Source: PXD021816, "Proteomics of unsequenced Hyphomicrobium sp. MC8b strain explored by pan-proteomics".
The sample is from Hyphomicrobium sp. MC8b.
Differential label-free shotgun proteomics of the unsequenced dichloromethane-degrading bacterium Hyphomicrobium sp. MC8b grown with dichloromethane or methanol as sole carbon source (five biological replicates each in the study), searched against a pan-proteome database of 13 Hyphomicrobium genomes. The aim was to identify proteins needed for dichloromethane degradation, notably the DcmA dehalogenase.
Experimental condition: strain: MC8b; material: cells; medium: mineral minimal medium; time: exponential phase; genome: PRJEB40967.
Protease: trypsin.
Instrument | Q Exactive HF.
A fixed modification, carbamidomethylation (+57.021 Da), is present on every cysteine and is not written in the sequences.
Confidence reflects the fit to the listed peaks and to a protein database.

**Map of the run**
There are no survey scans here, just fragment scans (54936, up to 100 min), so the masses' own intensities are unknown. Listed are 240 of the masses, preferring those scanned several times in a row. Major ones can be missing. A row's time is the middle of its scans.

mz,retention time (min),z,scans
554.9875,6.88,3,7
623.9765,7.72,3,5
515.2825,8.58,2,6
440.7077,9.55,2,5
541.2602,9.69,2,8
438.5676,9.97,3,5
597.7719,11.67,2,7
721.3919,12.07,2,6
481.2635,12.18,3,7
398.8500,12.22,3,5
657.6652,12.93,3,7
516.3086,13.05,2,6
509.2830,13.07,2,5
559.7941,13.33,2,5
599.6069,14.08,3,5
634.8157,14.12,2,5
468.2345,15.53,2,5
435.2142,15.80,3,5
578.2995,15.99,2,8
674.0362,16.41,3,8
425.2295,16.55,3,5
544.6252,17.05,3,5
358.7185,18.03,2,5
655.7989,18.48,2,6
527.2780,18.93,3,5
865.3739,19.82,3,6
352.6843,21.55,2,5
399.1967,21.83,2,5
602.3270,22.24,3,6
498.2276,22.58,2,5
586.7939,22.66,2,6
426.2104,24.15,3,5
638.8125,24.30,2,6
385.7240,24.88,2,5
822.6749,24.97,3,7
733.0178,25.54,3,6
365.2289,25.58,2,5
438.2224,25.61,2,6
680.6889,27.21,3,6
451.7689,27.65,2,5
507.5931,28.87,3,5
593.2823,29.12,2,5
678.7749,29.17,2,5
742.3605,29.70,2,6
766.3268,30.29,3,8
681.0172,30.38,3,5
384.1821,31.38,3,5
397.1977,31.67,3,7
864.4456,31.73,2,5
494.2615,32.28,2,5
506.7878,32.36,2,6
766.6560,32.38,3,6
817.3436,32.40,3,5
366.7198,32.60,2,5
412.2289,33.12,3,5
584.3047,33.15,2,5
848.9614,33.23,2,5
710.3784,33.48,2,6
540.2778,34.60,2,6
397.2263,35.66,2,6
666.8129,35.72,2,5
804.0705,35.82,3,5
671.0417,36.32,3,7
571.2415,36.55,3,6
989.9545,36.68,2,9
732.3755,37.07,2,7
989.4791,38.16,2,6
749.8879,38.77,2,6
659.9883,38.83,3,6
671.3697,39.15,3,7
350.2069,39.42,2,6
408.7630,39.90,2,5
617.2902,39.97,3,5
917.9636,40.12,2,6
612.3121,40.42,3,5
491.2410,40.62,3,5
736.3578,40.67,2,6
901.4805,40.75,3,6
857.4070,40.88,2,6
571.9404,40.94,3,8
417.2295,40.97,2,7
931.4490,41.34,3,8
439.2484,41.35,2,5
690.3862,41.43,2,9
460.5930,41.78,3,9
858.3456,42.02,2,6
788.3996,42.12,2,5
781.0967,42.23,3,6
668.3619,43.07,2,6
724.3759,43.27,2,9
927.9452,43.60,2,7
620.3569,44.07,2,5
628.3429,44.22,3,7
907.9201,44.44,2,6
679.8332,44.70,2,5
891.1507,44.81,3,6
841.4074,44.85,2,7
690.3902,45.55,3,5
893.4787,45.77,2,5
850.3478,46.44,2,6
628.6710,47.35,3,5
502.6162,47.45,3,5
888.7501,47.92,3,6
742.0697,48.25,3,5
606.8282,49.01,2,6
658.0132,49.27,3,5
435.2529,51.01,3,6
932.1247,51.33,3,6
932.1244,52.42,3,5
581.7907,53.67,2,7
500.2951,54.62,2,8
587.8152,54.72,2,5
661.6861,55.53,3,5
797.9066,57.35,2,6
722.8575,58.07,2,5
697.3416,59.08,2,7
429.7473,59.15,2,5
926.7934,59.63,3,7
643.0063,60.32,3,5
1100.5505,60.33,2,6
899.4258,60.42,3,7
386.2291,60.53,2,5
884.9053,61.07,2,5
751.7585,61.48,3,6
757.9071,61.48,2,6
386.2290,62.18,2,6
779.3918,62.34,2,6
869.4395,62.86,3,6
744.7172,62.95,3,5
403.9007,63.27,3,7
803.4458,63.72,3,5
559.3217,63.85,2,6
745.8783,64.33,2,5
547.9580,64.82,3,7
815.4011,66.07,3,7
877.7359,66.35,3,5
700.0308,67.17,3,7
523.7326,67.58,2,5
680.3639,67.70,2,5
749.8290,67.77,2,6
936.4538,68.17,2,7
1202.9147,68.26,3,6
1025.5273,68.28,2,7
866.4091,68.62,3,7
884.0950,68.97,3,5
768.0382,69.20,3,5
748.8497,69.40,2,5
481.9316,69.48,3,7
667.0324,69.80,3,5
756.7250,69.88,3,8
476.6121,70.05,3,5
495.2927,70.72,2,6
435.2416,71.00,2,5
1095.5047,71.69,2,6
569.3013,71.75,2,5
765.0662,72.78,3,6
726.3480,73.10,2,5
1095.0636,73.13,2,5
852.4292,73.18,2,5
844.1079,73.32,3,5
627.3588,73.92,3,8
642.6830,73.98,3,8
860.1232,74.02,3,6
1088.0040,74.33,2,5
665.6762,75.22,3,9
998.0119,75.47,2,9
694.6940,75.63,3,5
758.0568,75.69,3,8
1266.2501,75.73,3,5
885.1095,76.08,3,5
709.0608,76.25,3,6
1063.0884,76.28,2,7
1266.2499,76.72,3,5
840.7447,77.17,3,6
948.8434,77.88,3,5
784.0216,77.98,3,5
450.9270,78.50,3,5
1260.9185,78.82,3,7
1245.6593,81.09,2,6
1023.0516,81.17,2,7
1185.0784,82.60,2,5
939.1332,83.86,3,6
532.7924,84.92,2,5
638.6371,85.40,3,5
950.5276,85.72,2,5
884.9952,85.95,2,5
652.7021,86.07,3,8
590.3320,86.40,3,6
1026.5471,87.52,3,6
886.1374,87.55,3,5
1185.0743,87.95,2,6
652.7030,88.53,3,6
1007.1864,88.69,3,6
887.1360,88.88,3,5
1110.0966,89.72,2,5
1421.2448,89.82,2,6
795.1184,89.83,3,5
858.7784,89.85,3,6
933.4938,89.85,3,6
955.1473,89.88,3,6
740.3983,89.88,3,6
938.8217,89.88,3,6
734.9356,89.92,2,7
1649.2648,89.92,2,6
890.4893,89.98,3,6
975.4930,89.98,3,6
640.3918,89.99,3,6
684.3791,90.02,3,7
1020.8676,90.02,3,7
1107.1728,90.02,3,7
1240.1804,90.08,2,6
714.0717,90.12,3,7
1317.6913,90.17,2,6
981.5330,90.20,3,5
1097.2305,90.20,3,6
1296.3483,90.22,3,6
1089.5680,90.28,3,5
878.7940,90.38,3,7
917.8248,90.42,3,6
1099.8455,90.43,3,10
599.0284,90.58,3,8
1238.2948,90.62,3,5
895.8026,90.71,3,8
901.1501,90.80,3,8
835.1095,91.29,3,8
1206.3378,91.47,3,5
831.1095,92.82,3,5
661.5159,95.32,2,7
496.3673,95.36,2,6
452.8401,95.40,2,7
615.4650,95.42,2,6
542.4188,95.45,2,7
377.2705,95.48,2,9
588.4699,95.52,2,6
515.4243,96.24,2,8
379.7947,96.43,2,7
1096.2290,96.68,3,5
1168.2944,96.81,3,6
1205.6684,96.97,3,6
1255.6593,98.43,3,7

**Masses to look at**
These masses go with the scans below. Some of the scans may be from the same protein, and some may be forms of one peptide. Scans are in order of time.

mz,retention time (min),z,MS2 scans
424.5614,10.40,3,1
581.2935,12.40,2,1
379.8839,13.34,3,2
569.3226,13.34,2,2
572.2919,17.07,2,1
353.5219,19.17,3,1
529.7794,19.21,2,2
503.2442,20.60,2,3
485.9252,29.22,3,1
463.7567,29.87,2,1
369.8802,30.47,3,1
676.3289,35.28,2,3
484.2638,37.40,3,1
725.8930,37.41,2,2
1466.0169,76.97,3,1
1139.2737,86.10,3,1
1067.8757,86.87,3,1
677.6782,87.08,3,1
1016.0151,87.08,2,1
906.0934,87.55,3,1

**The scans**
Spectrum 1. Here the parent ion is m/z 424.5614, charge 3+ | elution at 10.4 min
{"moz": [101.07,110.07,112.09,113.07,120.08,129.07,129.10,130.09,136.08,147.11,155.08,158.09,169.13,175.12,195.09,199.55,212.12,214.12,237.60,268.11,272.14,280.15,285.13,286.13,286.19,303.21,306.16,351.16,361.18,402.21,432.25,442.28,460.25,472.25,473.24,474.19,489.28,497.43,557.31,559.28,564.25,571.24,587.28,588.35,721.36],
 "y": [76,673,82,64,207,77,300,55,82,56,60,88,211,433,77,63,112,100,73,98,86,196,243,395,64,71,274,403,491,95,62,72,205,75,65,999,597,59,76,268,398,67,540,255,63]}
Candidate sequences: {"SDRDIPVGERK": "99%"}
What each peak is: 112.09 (imm R-NH3), 129.10 (y1-H2O), 130.09 (y1-NH3), 147.11 (y1), 237.60 (b4++), 285.13 (b5-H2O++), 286.19 (y2-NH3), 303.21 (y2), 432.25 (y3), 472.25 (y4-NH3), 474.19 (b4), 489.28 (y4), 559.28 (a5), 587.28 (b5), 588.35 (y5)

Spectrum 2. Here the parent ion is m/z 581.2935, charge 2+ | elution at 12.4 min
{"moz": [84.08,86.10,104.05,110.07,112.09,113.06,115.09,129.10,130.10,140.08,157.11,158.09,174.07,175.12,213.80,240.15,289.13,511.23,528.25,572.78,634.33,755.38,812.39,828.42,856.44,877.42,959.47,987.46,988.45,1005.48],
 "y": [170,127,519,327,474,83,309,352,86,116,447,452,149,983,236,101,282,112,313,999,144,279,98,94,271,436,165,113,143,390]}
Candidate sequences: {"RQGGELGGTMR": "99%"}
What each peak is: 86.10 (imm L/I), 104.05 (imm M), 112.09 (imm R-NH3), 157.11 (y1-H2O), 158.09 (y1-NH3), 175.12 (y1), 289.13 (y2-NH3), 511.23 (b5-NH3), 528.25 (b5), 572.78 (precursor-NH3++), 634.33 (y6), 755.38 (b8), 877.42 (y9), 959.47 (a10), 987.46 (b10), 988.45 (y10-NH3), 1005.48 (y10)

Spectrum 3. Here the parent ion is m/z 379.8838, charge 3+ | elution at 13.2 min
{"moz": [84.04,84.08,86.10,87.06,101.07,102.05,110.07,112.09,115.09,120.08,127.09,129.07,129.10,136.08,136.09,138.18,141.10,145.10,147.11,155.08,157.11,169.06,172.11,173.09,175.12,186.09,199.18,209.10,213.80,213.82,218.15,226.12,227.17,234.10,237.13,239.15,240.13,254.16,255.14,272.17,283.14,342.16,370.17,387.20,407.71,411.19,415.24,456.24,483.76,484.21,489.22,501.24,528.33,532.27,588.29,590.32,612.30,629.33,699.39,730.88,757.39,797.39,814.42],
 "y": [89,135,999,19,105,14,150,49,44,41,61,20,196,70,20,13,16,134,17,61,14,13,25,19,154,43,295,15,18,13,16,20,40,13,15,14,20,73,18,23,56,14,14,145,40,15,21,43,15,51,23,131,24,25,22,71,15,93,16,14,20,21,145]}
Candidate sequences: {"LLPGQKNPRD": "99%"}
What each peak is: 84.04 (imm Q-NH3), 84.08 (imm K-NH3), 86.10 (imm L/I), 87.06 (imm N), 101.07 (imm Q), 112.09 (imm R-NH3), 127.09 (internal PG-CO), 155.08 (internal PG), 186.09 (internal GQ), 199.18 (a2), 227.17 (b2), 254.16 (internal PR), 283.14 (internal PGQ), 370.17 (y3-NH3), 387.20 (y3), 407.71 (y7++), 456.24 (y8++), 484.21 (y4-NH3), 501.24 (y4), 612.30 (y5-NH3), 629.33 (y5), 757.39 (y6), 797.39 (y7-NH3), 814.42 (y7)

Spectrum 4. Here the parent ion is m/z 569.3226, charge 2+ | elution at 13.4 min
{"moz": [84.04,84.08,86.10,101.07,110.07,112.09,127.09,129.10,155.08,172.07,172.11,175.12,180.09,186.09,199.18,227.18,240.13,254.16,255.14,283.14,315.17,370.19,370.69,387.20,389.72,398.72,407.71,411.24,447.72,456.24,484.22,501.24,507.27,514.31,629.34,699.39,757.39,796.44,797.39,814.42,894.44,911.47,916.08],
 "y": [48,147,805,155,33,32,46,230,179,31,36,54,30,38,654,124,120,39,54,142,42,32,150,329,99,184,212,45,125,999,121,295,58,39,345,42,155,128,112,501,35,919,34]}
The same neutral mass as scan 3, at another charge and at about the same time. The peaks in common include that scan's b2, y3, y4, y5, y6, y7, y7++ and y8++.
Candidate sequences: {"LLPGQKNPRD": "99%"}
What each peak is: 84.04 (imm Q-NH3), 84.08 (imm K-NH3), 86.10 (imm L/I), 101.07 (imm Q), 112.09 (imm R-NH3), 127.09 (internal PG-CO), 155.08 (internal PG), 186.09 (internal GQ), 199.18 (a2), 227.18 (b2), 254.16 (internal PR), 283.14 (internal PGQ), 315.17 (y5++), 370.19 (y6-H2O++), 370.69 (y6-NH3++), 387.20 (y3), 407.71 (y7++), 411.24 (internal PGQK), 447.72 (y8-NH3++), 456.24 (y8++), 484.22 (y4-NH3), 501.24 (y4), 629.34 (y5), 757.39 (y6), 797.39 (y7-NH3), 814.42 (y7), 894.44 (y8-NH3), 911.47 (y8)

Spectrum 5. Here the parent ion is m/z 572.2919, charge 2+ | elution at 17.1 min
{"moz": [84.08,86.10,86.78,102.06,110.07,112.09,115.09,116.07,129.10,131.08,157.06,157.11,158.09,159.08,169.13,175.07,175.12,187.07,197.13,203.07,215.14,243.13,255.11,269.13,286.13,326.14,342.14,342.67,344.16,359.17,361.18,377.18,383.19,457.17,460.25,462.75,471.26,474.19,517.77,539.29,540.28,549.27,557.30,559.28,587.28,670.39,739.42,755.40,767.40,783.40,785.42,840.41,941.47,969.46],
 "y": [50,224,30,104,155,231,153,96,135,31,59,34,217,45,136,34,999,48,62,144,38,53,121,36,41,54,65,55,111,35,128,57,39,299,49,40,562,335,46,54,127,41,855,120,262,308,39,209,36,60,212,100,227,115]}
Relative to scan 1, this peptide measures about 128.09 Da lighter. The peaks in common include that scan's b4 and b5. Moved by the same mass: scan 1's y2 to 175.12 (y1 here), y4 to 361.18 (y3 here), y5 to 460.25 (y4 here).
Candidate sequences: {"SDRDIPVGER": "99%"}
What each peak is: 86.10 (imm L/I), 102.06 (imm E), 112.09 (imm R-NH3), 157.11 (y1-H2O), 158.09 (y1-NH3), 159.08 (internal GE-CO), 169.13 (internal PV-CO), 175.07 (a2), 175.12 (y1), 187.07 (internal GE), 197.13 (internal PV), 203.07 (b2), 342.14 (b3-NH3), 342.67 (b6++), 344.16 (y3-NH3), 359.17 (b3), 361.18 (y3), 383.19 (internal PVGE), 457.17 (b4-NH3), 460.25 (y4), 462.75 (y8-NH3++), 471.26 (y8++), 474.19 (b4), 539.29 (y5-H2O), 540.28 (y5-NH3), 557.30 (y5), 559.28 (a5), 587.28 (b5), 670.39 (y6), 755.40 (a7), 767.40 (y7-H2O), 783.40 (b7), 785.42 (y7), 840.41 (b8), 941.47 (a9), 969.46 (b9)

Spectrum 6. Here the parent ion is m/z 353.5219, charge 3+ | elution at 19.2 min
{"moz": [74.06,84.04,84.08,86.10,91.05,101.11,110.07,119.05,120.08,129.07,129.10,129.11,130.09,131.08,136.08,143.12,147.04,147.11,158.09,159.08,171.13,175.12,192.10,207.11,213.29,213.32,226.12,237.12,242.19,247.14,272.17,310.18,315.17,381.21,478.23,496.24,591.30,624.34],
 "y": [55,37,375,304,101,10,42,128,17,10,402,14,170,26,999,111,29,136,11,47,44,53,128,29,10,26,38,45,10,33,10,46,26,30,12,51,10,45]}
Candidate sequences: {"YTGLKDAYK": "99%"}
What each peak is: 74.06 (y1++), 84.08 (imm K-NH3), 86.10 (imm L/I), 101.11 (imm K), 129.10 (y1-H2O), 130.09 (y1-NH3), 131.08 (internal TG-CO), 136.08 (imm Y), 147.11 (y1), 159.08 (internal TG), 237.12 (a2), 242.19 (internal LK), 310.18 (y2), 315.17 (internal KDA), 381.21 (y3), 478.23 (y4-H2O), 496.24 (y4), 624.34 (y5)

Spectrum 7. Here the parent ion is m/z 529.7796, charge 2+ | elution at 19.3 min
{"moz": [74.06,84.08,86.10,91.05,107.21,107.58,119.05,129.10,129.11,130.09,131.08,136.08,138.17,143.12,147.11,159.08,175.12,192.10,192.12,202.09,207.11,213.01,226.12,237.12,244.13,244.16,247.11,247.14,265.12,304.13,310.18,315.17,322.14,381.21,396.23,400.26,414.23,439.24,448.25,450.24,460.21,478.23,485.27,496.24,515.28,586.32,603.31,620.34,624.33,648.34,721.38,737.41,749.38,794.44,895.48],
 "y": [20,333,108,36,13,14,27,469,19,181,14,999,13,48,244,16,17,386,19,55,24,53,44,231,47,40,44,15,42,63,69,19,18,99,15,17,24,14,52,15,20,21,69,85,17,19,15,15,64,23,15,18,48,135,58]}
Same neutral mass as scan 6, at another charge and at about the same time. The peaks in common include that scan's y1, y2, y3, y4 and y5.
Candidate sequences: {"YTGLKDAYK": "99%"}
What each peak is: 74.06 (imm T), 84.08 (imm K-NH3), 86.10 (imm L/I), 129.10 (y1-H2O), 130.09 (y1-NH3), 131.08 (internal TG-CO), 136.08 (imm Y), 147.11 (y1), 159.08 (internal TG), 237.12 (a2), 244.13 (internal KD), 247.11 (b2-H2O), 265.12 (b2), 304.13 (b3-H2O), 310.18 (y2), 315.17 (internal KDA), 322.14 (b3), 381.21 (y3), 400.26 (internal TGLK), 414.23 (internal GLKD), 439.24 (y8-H2O++), 448.25 (y8++), 478.23 (y4-H2O), 496.24 (y4), 624.33 (y5), 721.38 (a7), 737.41 (y6), 749.38 (b7), 794.44 (y7), 895.48 (y8)

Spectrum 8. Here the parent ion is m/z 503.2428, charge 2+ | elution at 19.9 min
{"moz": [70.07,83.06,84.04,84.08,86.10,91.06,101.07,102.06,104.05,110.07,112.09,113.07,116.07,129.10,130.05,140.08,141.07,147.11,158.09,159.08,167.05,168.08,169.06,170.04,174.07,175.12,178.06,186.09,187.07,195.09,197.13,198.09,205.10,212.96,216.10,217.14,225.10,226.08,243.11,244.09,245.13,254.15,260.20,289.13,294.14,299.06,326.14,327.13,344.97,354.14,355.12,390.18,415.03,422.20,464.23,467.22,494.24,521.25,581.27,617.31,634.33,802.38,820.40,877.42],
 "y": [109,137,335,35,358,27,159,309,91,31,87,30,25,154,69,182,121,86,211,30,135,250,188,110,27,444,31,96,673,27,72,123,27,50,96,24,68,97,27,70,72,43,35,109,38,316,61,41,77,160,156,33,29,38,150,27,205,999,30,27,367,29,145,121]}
Compared with scan 2, the neutral mass is about 156.10 Da lighter. The peaks in common include that scan's y1, y6 and y9.
Candidate sequences: {"QGGELGGTMR": "99%"}
What each peak is: 84.04 (imm E-H2O), 86.10 (imm L/I), 101.07 (a1), 102.06 (imm E), 104.05 (imm M), 112.09 (imm R-NH3), 141.07 (internal GT-H2O), 158.09 (a2), 159.08 (internal GT), 168.08 (b2-H2O), 169.06 (b2-NH3), 175.12 (y1), 186.09 (b2), 187.07 (internal GE), 198.09 (internal GGT-H2O), 216.10 (internal GGT), 225.10 (b3-H2O), 226.08 (b3-NH3), 243.11 (b3), 244.09 (internal GGE), 289.13 (y2-NH3), 354.14 (b4-H2O), 355.12 (b4-NH3), 390.18 (y3-NH3), 464.23 (y4), 467.22 (b5-H2O), 494.24 (precursor-H2O++), 521.25 (y5), 581.27 (b7-H2O), 617.31 (y6-NH3), 634.33 (y6), 802.38 (y8-H2O), 820.40 (y8), 877.42 (y9)

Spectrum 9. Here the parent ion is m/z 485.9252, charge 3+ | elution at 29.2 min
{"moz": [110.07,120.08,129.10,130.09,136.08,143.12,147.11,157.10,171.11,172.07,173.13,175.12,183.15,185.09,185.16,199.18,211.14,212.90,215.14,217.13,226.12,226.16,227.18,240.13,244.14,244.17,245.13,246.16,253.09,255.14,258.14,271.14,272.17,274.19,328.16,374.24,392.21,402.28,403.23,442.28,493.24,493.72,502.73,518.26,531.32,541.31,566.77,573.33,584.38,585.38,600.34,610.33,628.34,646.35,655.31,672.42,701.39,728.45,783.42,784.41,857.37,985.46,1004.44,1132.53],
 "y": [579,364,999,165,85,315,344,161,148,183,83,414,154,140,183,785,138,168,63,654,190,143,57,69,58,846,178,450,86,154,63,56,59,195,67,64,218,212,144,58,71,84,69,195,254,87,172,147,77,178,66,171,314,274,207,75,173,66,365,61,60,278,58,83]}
Candidate sequences: {"ILPFSDHDEVRK": "99%"}
What each peak is: 110.07 (imm H), 120.08 (imm F), 129.10 (y1-H2O), 130.09 (y1-NH3), 147.11 (y1), 199.18 (a2), 227.18 (b2), 392.21 (y6++), 402.28 (y3), 493.24 (y8++), 531.32 (y4), 566.77 (y9++), 628.34 (y5-H2O), 646.35 (y5), 783.42 (y6), 985.46 (y8), 1132.53 (y9)

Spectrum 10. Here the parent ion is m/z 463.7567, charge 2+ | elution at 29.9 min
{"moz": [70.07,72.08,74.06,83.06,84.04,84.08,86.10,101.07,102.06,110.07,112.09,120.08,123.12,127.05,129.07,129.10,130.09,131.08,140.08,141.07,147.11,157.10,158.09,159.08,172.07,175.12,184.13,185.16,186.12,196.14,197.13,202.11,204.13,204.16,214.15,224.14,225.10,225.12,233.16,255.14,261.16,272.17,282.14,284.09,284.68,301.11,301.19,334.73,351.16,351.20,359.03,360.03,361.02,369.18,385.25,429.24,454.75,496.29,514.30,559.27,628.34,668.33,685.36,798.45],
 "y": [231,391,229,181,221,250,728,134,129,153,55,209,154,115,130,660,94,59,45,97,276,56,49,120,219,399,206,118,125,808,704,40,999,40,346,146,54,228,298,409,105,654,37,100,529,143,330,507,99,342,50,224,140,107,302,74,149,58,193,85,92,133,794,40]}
Candidate sequences: {"QLGNELPR": "99%"}
What each peak is: 70.07 (imm P), 84.04 (imm E-H2O), 86.10 (imm L/I), 101.07 (a1), 102.06 (imm E), 112.09 (imm R-NH3), 158.09 (y1-NH3), 175.12 (y1), 214.15 (a2), 224.14 (b2-H2O), 225.12 (b2-NH3), 255.14 (y2-NH3), 272.17 (y2), 282.14 (b3-NH3), 301.11 (internal GNE), 385.25 (y3), 454.75 (precursor-H2O++), 496.29 (y4-H2O), 514.30 (y4), 628.34 (y5), 668.33 (y6-NH3), 685.36 (y6), 798.45 (y7)

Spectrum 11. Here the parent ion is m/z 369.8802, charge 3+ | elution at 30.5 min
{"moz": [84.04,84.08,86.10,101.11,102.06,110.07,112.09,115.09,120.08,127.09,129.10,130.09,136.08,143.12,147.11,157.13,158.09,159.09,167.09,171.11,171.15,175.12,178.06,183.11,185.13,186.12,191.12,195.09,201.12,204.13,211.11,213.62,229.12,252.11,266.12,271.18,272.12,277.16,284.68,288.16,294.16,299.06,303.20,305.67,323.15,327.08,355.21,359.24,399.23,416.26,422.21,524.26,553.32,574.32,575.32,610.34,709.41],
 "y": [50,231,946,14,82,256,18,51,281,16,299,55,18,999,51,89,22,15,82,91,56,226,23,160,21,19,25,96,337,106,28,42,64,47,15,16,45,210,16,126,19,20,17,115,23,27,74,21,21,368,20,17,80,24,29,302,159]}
Candidate sequences: {"GIEVVGHGALR": "99%"}
What each peak is: 84.04 (imm E-H2O), 86.10 (imm L/I), 102.06 (imm E), 110.07 (imm H), 112.09 (imm R-NH3), 143.12 (a2), 157.13 (internal AL-CO), 158.09 (y1-NH3), 167.09 (internal GH-CO), 171.11 (b2), 175.12 (y1), 185.13 (internal AL), 195.09 (internal GH), 201.12 (internal EV-CO), 211.11 (internal EV-H2O), 229.12 (internal EV), 252.11 (internal GHG), 266.12 (internal HGA), 271.18 (y2-NH3), 277.16 (y5++), 294.16 (internal VGH), 305.67 (y6++), 323.15 (internal GHGA), 355.21 (y7++), 359.24 (y3), 399.23 (y4-NH3), 416.26 (y4), 553.32 (y5), 610.34 (y6), 709.41 (y7)

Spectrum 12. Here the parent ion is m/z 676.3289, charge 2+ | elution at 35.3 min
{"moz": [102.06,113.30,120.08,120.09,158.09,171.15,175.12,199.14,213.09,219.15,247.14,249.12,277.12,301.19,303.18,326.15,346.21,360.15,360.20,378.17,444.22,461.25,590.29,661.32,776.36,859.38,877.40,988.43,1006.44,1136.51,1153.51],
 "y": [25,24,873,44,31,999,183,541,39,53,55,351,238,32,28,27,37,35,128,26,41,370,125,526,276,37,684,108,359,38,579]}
Candidate sequences: unassigned

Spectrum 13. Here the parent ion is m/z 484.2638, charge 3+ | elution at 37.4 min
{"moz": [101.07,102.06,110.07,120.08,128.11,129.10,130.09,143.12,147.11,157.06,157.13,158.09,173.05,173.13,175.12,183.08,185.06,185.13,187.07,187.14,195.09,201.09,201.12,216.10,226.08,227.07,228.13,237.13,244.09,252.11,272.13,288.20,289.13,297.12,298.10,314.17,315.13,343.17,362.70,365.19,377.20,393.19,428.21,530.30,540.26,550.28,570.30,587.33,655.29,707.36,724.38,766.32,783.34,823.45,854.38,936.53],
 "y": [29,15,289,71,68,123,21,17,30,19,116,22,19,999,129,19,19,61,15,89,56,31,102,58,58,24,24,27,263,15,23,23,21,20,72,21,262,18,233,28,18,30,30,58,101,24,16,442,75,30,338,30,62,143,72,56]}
Candidate sequences: {"SLNEALVHGGIANR": "65%", "SLNEALVHGGLANR": "30%"}
What each peak is (top candidate): 102.06 (imm E), 110.07 (imm H), 157.13 (internal AL-CO), 158.09 (y1-NH3), 173.13 (a2), 175.12 (y1), 183.08 (internal EA-H2O), 185.13 (internal AL), 195.09 (internal HG), 201.09 (internal EA), 201.12 (b2), 216.10 (internal NE-CO), 226.08 (internal NE-H2O), 228.13 (internal LN), 237.13 (internal VH), 244.09 (internal NE), 272.13 (y2-NH3), 297.12 (internal NEA-H2O), 314.17 (internal EAL), 315.13 (internal NEA), 343.17 (y3-NH3), 362.70 (y7++), 365.19 (internal HGGI), 428.21 (internal LNEA), 530.30 (y5), 570.30 (y6-NH3), 587.33 (y6), 707.36 (y7-NH3), 724.38 (y7), 823.45 (y8), 936.53 (y9)

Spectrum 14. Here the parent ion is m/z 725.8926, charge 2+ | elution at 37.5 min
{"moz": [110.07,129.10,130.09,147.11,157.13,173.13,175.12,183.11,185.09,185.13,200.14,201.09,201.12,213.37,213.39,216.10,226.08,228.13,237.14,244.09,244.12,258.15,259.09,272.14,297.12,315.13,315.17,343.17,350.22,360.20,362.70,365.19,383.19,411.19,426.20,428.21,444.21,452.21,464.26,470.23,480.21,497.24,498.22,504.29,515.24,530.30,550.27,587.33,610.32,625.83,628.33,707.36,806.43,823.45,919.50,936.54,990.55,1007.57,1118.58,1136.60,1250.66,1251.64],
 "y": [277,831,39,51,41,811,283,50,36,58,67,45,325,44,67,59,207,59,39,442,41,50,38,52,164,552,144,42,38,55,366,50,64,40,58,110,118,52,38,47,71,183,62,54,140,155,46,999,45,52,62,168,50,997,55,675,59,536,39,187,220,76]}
Candidate sequences: {"SLNEALVHGGIANR": "65%", "SLNEALVHGGLANR": "30%"}
What each peak is (top candidate): 110.07 (imm H), 157.13 (internal AL-CO), 173.13 (a2), 175.12 (y1), 183.11 (b2-H2O), 185.13 (internal AL), 200.14 (internal LN-CO), 201.09 (internal EA), 201.12 (b2), 216.10 (internal NE-CO), 226.08 (internal NE-H2O), 228.13 (internal LN), 237.14 (internal VH), 244.09 (internal NE), 272.14 (y2-NH3), 297.12 (internal NEA-H2O), 315.13 (internal NEA), 315.17 (b3), 343.17 (y3-NH3), 350.22 (internal LVH), 360.20 (y3), 362.70 (y7++), 365.19 (internal HGGI), 426.20 (b4-H2O), 428.21 (internal LNEA), 444.21 (b4), 497.24 (b5-H2O), 498.22 (b5-NH3), 504.29 (y10++), 515.24 (b5), 530.30 (y5), 587.33 (y6), 610.32 (b6-H2O), 625.83 (y12++), 628.33 (b6), 707.36 (y7-NH3), 806.43 (y8-NH3), 823.45 (y8), 919.50 (y9-NH3), 936.54 (y9), 990.55 (y10-NH3), 1007.57 (y10), 1250.66 (y12)

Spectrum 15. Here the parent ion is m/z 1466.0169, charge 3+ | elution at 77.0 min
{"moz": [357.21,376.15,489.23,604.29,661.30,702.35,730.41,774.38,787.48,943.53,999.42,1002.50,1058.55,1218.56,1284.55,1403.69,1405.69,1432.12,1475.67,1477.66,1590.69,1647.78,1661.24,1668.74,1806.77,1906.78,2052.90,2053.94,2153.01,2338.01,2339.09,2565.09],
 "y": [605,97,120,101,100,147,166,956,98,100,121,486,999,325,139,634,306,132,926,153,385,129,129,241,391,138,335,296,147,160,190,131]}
Candidate sequences: {"KLDPYLNVDPGTMSPYQHGEVFVTDDGAETDLDLGHYER isolated at M+2": "90%"}
What each peak is: 357.21 (b3), 376.15 (internal DPY), 489.23 (internal LDPY), 604.29 (y4), 661.30 (y5), 702.35 (internal PYLNVD), 730.41 (b6), 774.38 (y6), 943.53 (b8), 1002.50 (y8), 1058.55 (b9), 1218.56 (y10), 1432.12 (y25++), 1475.67 (y13), 1590.69 (y14), 1668.74 (y30++), 1806.77 (y16), 2052.90 (y18), 2338.01 (y21)

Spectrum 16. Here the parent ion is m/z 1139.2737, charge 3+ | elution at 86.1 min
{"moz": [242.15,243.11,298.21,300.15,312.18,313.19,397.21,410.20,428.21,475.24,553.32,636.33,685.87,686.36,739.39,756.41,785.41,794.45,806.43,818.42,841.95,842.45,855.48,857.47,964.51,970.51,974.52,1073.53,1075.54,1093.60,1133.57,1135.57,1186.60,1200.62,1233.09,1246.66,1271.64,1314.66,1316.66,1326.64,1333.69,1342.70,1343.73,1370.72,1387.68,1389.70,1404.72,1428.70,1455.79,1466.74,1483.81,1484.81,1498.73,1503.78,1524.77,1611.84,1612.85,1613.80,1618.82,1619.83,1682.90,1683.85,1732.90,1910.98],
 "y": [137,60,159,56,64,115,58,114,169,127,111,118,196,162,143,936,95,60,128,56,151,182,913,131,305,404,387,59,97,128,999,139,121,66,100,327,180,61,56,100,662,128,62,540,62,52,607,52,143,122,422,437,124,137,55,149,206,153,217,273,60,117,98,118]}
Candidate sequences: {"IALFCNVRPEAVIQALDVASIYDVPLAYHR isolated at M+2": "99%"}
What each peak is: 242.15 (internal IQ), 298.21 (b3), 300.15 (internal EAV), 312.18 (y2), 313.19 (internal IQA), 397.21 (internal PEAV), 428.21 (internal QALD), 475.24 (y3), 636.33 (b11++), 685.87 (b12++), 739.39 (y6-NH3), 756.41 (y6), 806.43 (b14++), 818.42 (b7), 841.95 (b15++), 842.45 (b15++ M+1), 855.48 (y7), 970.51 (y8), 974.52 (b8), 1133.57 (y9), 1200.62 (b10), 1246.66 (y10), 1271.64 (b11), 1316.66 (y11-NH3), 1333.69 (y11), 1370.72 (b12), 1387.68 (y12-NH3), 1404.72 (y12), 1483.81 (b13), 1484.81 (b13 M+1), 1503.78 (y13), 1618.82 (y14), 1619.83 (y14 M+1), 1682.90 (b15)

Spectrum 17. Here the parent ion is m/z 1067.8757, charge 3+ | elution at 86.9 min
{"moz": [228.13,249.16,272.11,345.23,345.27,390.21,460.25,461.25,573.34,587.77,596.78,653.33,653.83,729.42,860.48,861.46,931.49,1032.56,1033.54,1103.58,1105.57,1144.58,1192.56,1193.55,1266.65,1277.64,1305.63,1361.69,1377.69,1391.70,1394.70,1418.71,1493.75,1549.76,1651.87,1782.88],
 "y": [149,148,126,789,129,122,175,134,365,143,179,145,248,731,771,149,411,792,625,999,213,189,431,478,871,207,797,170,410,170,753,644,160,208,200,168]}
Candidate sequences: unknown

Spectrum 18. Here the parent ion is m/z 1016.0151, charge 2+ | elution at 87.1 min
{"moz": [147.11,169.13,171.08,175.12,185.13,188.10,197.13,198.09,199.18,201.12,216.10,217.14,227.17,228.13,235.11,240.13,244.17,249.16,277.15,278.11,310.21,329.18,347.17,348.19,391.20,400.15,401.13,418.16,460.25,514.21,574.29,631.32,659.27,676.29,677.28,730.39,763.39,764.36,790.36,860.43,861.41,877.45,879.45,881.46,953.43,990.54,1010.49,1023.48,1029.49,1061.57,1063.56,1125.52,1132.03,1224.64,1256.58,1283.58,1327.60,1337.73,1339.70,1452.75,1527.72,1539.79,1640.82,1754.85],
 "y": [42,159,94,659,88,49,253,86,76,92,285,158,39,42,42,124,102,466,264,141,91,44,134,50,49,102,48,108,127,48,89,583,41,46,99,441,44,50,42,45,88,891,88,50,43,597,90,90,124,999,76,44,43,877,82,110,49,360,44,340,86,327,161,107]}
Candidate sequences: {"LYNTSDLYALFVGNLGDR": "99%"}
What each peak is: 175.12 (y1), 185.13 (internal AL), 188.10 (internal NT-CO), 198.09 (internal NT-H2O), 216.10 (internal NT), 228.13 (internal NL), 235.11 (internal YA), 249.16 (a2), 277.15 (b2), 278.11 (internal YN), 347.17 (y3), 348.19 (internal LYA), 391.20 (b3), 418.16 (internal NTSD), 460.25 (y4), 574.29 (y5), 631.32 (y6), 676.29 (b6-H2O), 677.28 (b6-NH3), 730.39 (y7), 790.36 (b7-NH3), 860.43 (y8-NH3), 877.45 (y8), 953.43 (b8-NH3), 990.54 (y9), 1023.48 (b9-H2O), 1061.57 (y10), 1224.64 (y11), 1337.73 (y12), 1452.75 (y13), 1539.79 (y14), 1640.82 (y15), 1754.85 (y16)

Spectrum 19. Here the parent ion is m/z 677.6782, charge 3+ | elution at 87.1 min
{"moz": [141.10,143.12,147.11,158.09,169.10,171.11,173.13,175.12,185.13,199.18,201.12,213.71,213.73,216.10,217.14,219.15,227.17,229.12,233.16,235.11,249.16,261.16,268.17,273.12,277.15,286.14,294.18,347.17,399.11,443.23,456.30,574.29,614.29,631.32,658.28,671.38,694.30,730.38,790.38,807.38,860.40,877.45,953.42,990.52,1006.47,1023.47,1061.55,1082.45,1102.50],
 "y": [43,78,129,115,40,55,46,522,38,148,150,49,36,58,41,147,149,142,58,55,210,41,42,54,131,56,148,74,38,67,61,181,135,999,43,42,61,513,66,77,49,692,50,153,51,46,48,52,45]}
Same neutral mass as scan 18, in a different charge state and at about the same time. The peaks in common include scan 18's y1, y3, y5, y6, y7, y8, y9 and y10.
Candidate sequences: {"LYNTSDLYALFVGNLGDR": "99%"}
What each peak is: 143.12 (internal LG-CO), 158.09 (y1-NH3), 171.11 (internal LG), 175.12 (y1), 185.13 (internal AL), 201.12 (internal DL-CO), 216.10 (internal NT), 229.12 (internal DL), 233.16 (internal LF-CO), 235.11 (internal YA), 249.16 (a2), 261.16 (internal LF), 273.12 (y2-NH3), 277.15 (b2), 286.14 (internal LGD), 347.17 (y3), 443.23 (y4-NH3), 574.29 (y5), 614.29 (y6-NH3), 631.32 (y6), 694.30 (b6), 730.38 (y7), 807.38 (b7), 877.45 (y8), 953.42 (b8-NH3), 990.52 (y9), 1023.47 (b9-H2O), 1061.55 (y10)

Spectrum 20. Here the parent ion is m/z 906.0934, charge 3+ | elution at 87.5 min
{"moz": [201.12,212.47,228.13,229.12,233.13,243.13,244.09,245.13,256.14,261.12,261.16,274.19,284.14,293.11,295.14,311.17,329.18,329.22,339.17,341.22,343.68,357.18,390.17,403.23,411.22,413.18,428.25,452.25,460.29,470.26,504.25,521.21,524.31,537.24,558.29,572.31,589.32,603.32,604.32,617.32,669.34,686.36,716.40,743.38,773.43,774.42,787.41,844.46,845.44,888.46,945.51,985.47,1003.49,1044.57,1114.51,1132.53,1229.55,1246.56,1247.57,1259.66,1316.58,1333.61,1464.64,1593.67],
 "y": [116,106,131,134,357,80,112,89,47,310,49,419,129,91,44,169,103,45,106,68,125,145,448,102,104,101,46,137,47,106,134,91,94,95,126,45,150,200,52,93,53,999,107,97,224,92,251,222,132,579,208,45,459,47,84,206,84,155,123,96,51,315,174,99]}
Candidate sequences: {"VEGGLLFFPFDM[Oxidation]TNEDTTPWEVR": "98%"}
What each peak is: 201.12 (a2), 228.13 (internal GGL), 229.12 (b2), 244.09 (internal NE), 245.13 (internal FP), 256.14 (internal PW-CO), 274.19 (y2), 284.14 (internal PW), 295.14 (internal FF), 341.22 (internal GGLL), 343.68 (y5++), 357.18 (internal EGGL), 403.23 (y3), 413.18 (internal PWE), 589.32 (y4), 669.34 (y5-NH3), 686.36 (y5), 716.40 (b7), 787.41 (y6), 888.46 (y7), 985.47 (y8-H2O), 1003.49 (y8), 1114.51 (y9-H2O), 1132.53 (y9), 1229.55 (y10-NH3), 1246.56 (y10)

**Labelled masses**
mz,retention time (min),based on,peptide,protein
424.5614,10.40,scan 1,SDRDIPVGERK,pyrG
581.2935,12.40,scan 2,RQGGELGGTMR,pyrG
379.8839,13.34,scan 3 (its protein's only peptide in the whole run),LLPGQKNPRD,Cell pole-organizing protein PopZ (A0A1I7NEK7) (rests on one peptide)
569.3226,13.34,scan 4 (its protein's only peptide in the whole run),LLPGQKNPRD,Cell pole-organizing protein PopZ (A0A1I7NEK7) (rests on one peptide)
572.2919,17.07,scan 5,SDRDIPVGER,pyrG
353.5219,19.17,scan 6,YTGLKDAYK,pyrG
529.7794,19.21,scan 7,YTGLKDAYK,pyrG
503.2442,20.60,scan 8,QGGELGGTMR,pyrG
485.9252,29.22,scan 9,ILPFSDHDEVRK,-
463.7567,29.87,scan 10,QLGNELPR,pyrG
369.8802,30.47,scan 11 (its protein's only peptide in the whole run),GIEVVGHGALR,Glycolate oxidase FAD binding subunit (A0A1I7NLE5) (rests on one peptide)
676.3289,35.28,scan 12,unassigned,-
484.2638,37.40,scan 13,SLNEALVHGGIANR (I or L uncertain),pyrG
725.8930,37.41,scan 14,SLNEALVHGGIANR (I or L uncertain),pyrG
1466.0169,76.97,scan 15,KLDPYLNVDPGTMSPYQHGEVFVTDDGAETDLDLGHYER isolated at M+2,pyrG
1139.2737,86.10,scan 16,IALFCNVRPEAVIQALDVASIYDVPLAYHR isolated at M+2,pyrG
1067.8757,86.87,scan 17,unassigned,-
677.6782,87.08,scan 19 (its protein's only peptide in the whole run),LYNTSDLYALFVGNLGDR,Lytic murein transglycosylase (A0A1I7MWJ3) (rests on one peptide)
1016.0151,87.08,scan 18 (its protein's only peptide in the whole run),LYNTSDLYALFVGNLGDR,Lytic murein transglycosylase (A0A1I7MWJ3) (rests on one peptide)
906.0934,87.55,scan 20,VEGGLLFFPFDM[Oxidation]TNEDTTPWEVR,-

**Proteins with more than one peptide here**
- Scans 1, 2, 5, 6, 7, 8, 10, 13, 14, 15 and 16: 9 peptides of CTP synthase (pyrG, N0B6W3, Hyphomicrobium denitrificans). These scans cover residues 39-77, 158-165, 211-221, 223-252, 298-320 and 429-439 of its 542 residues.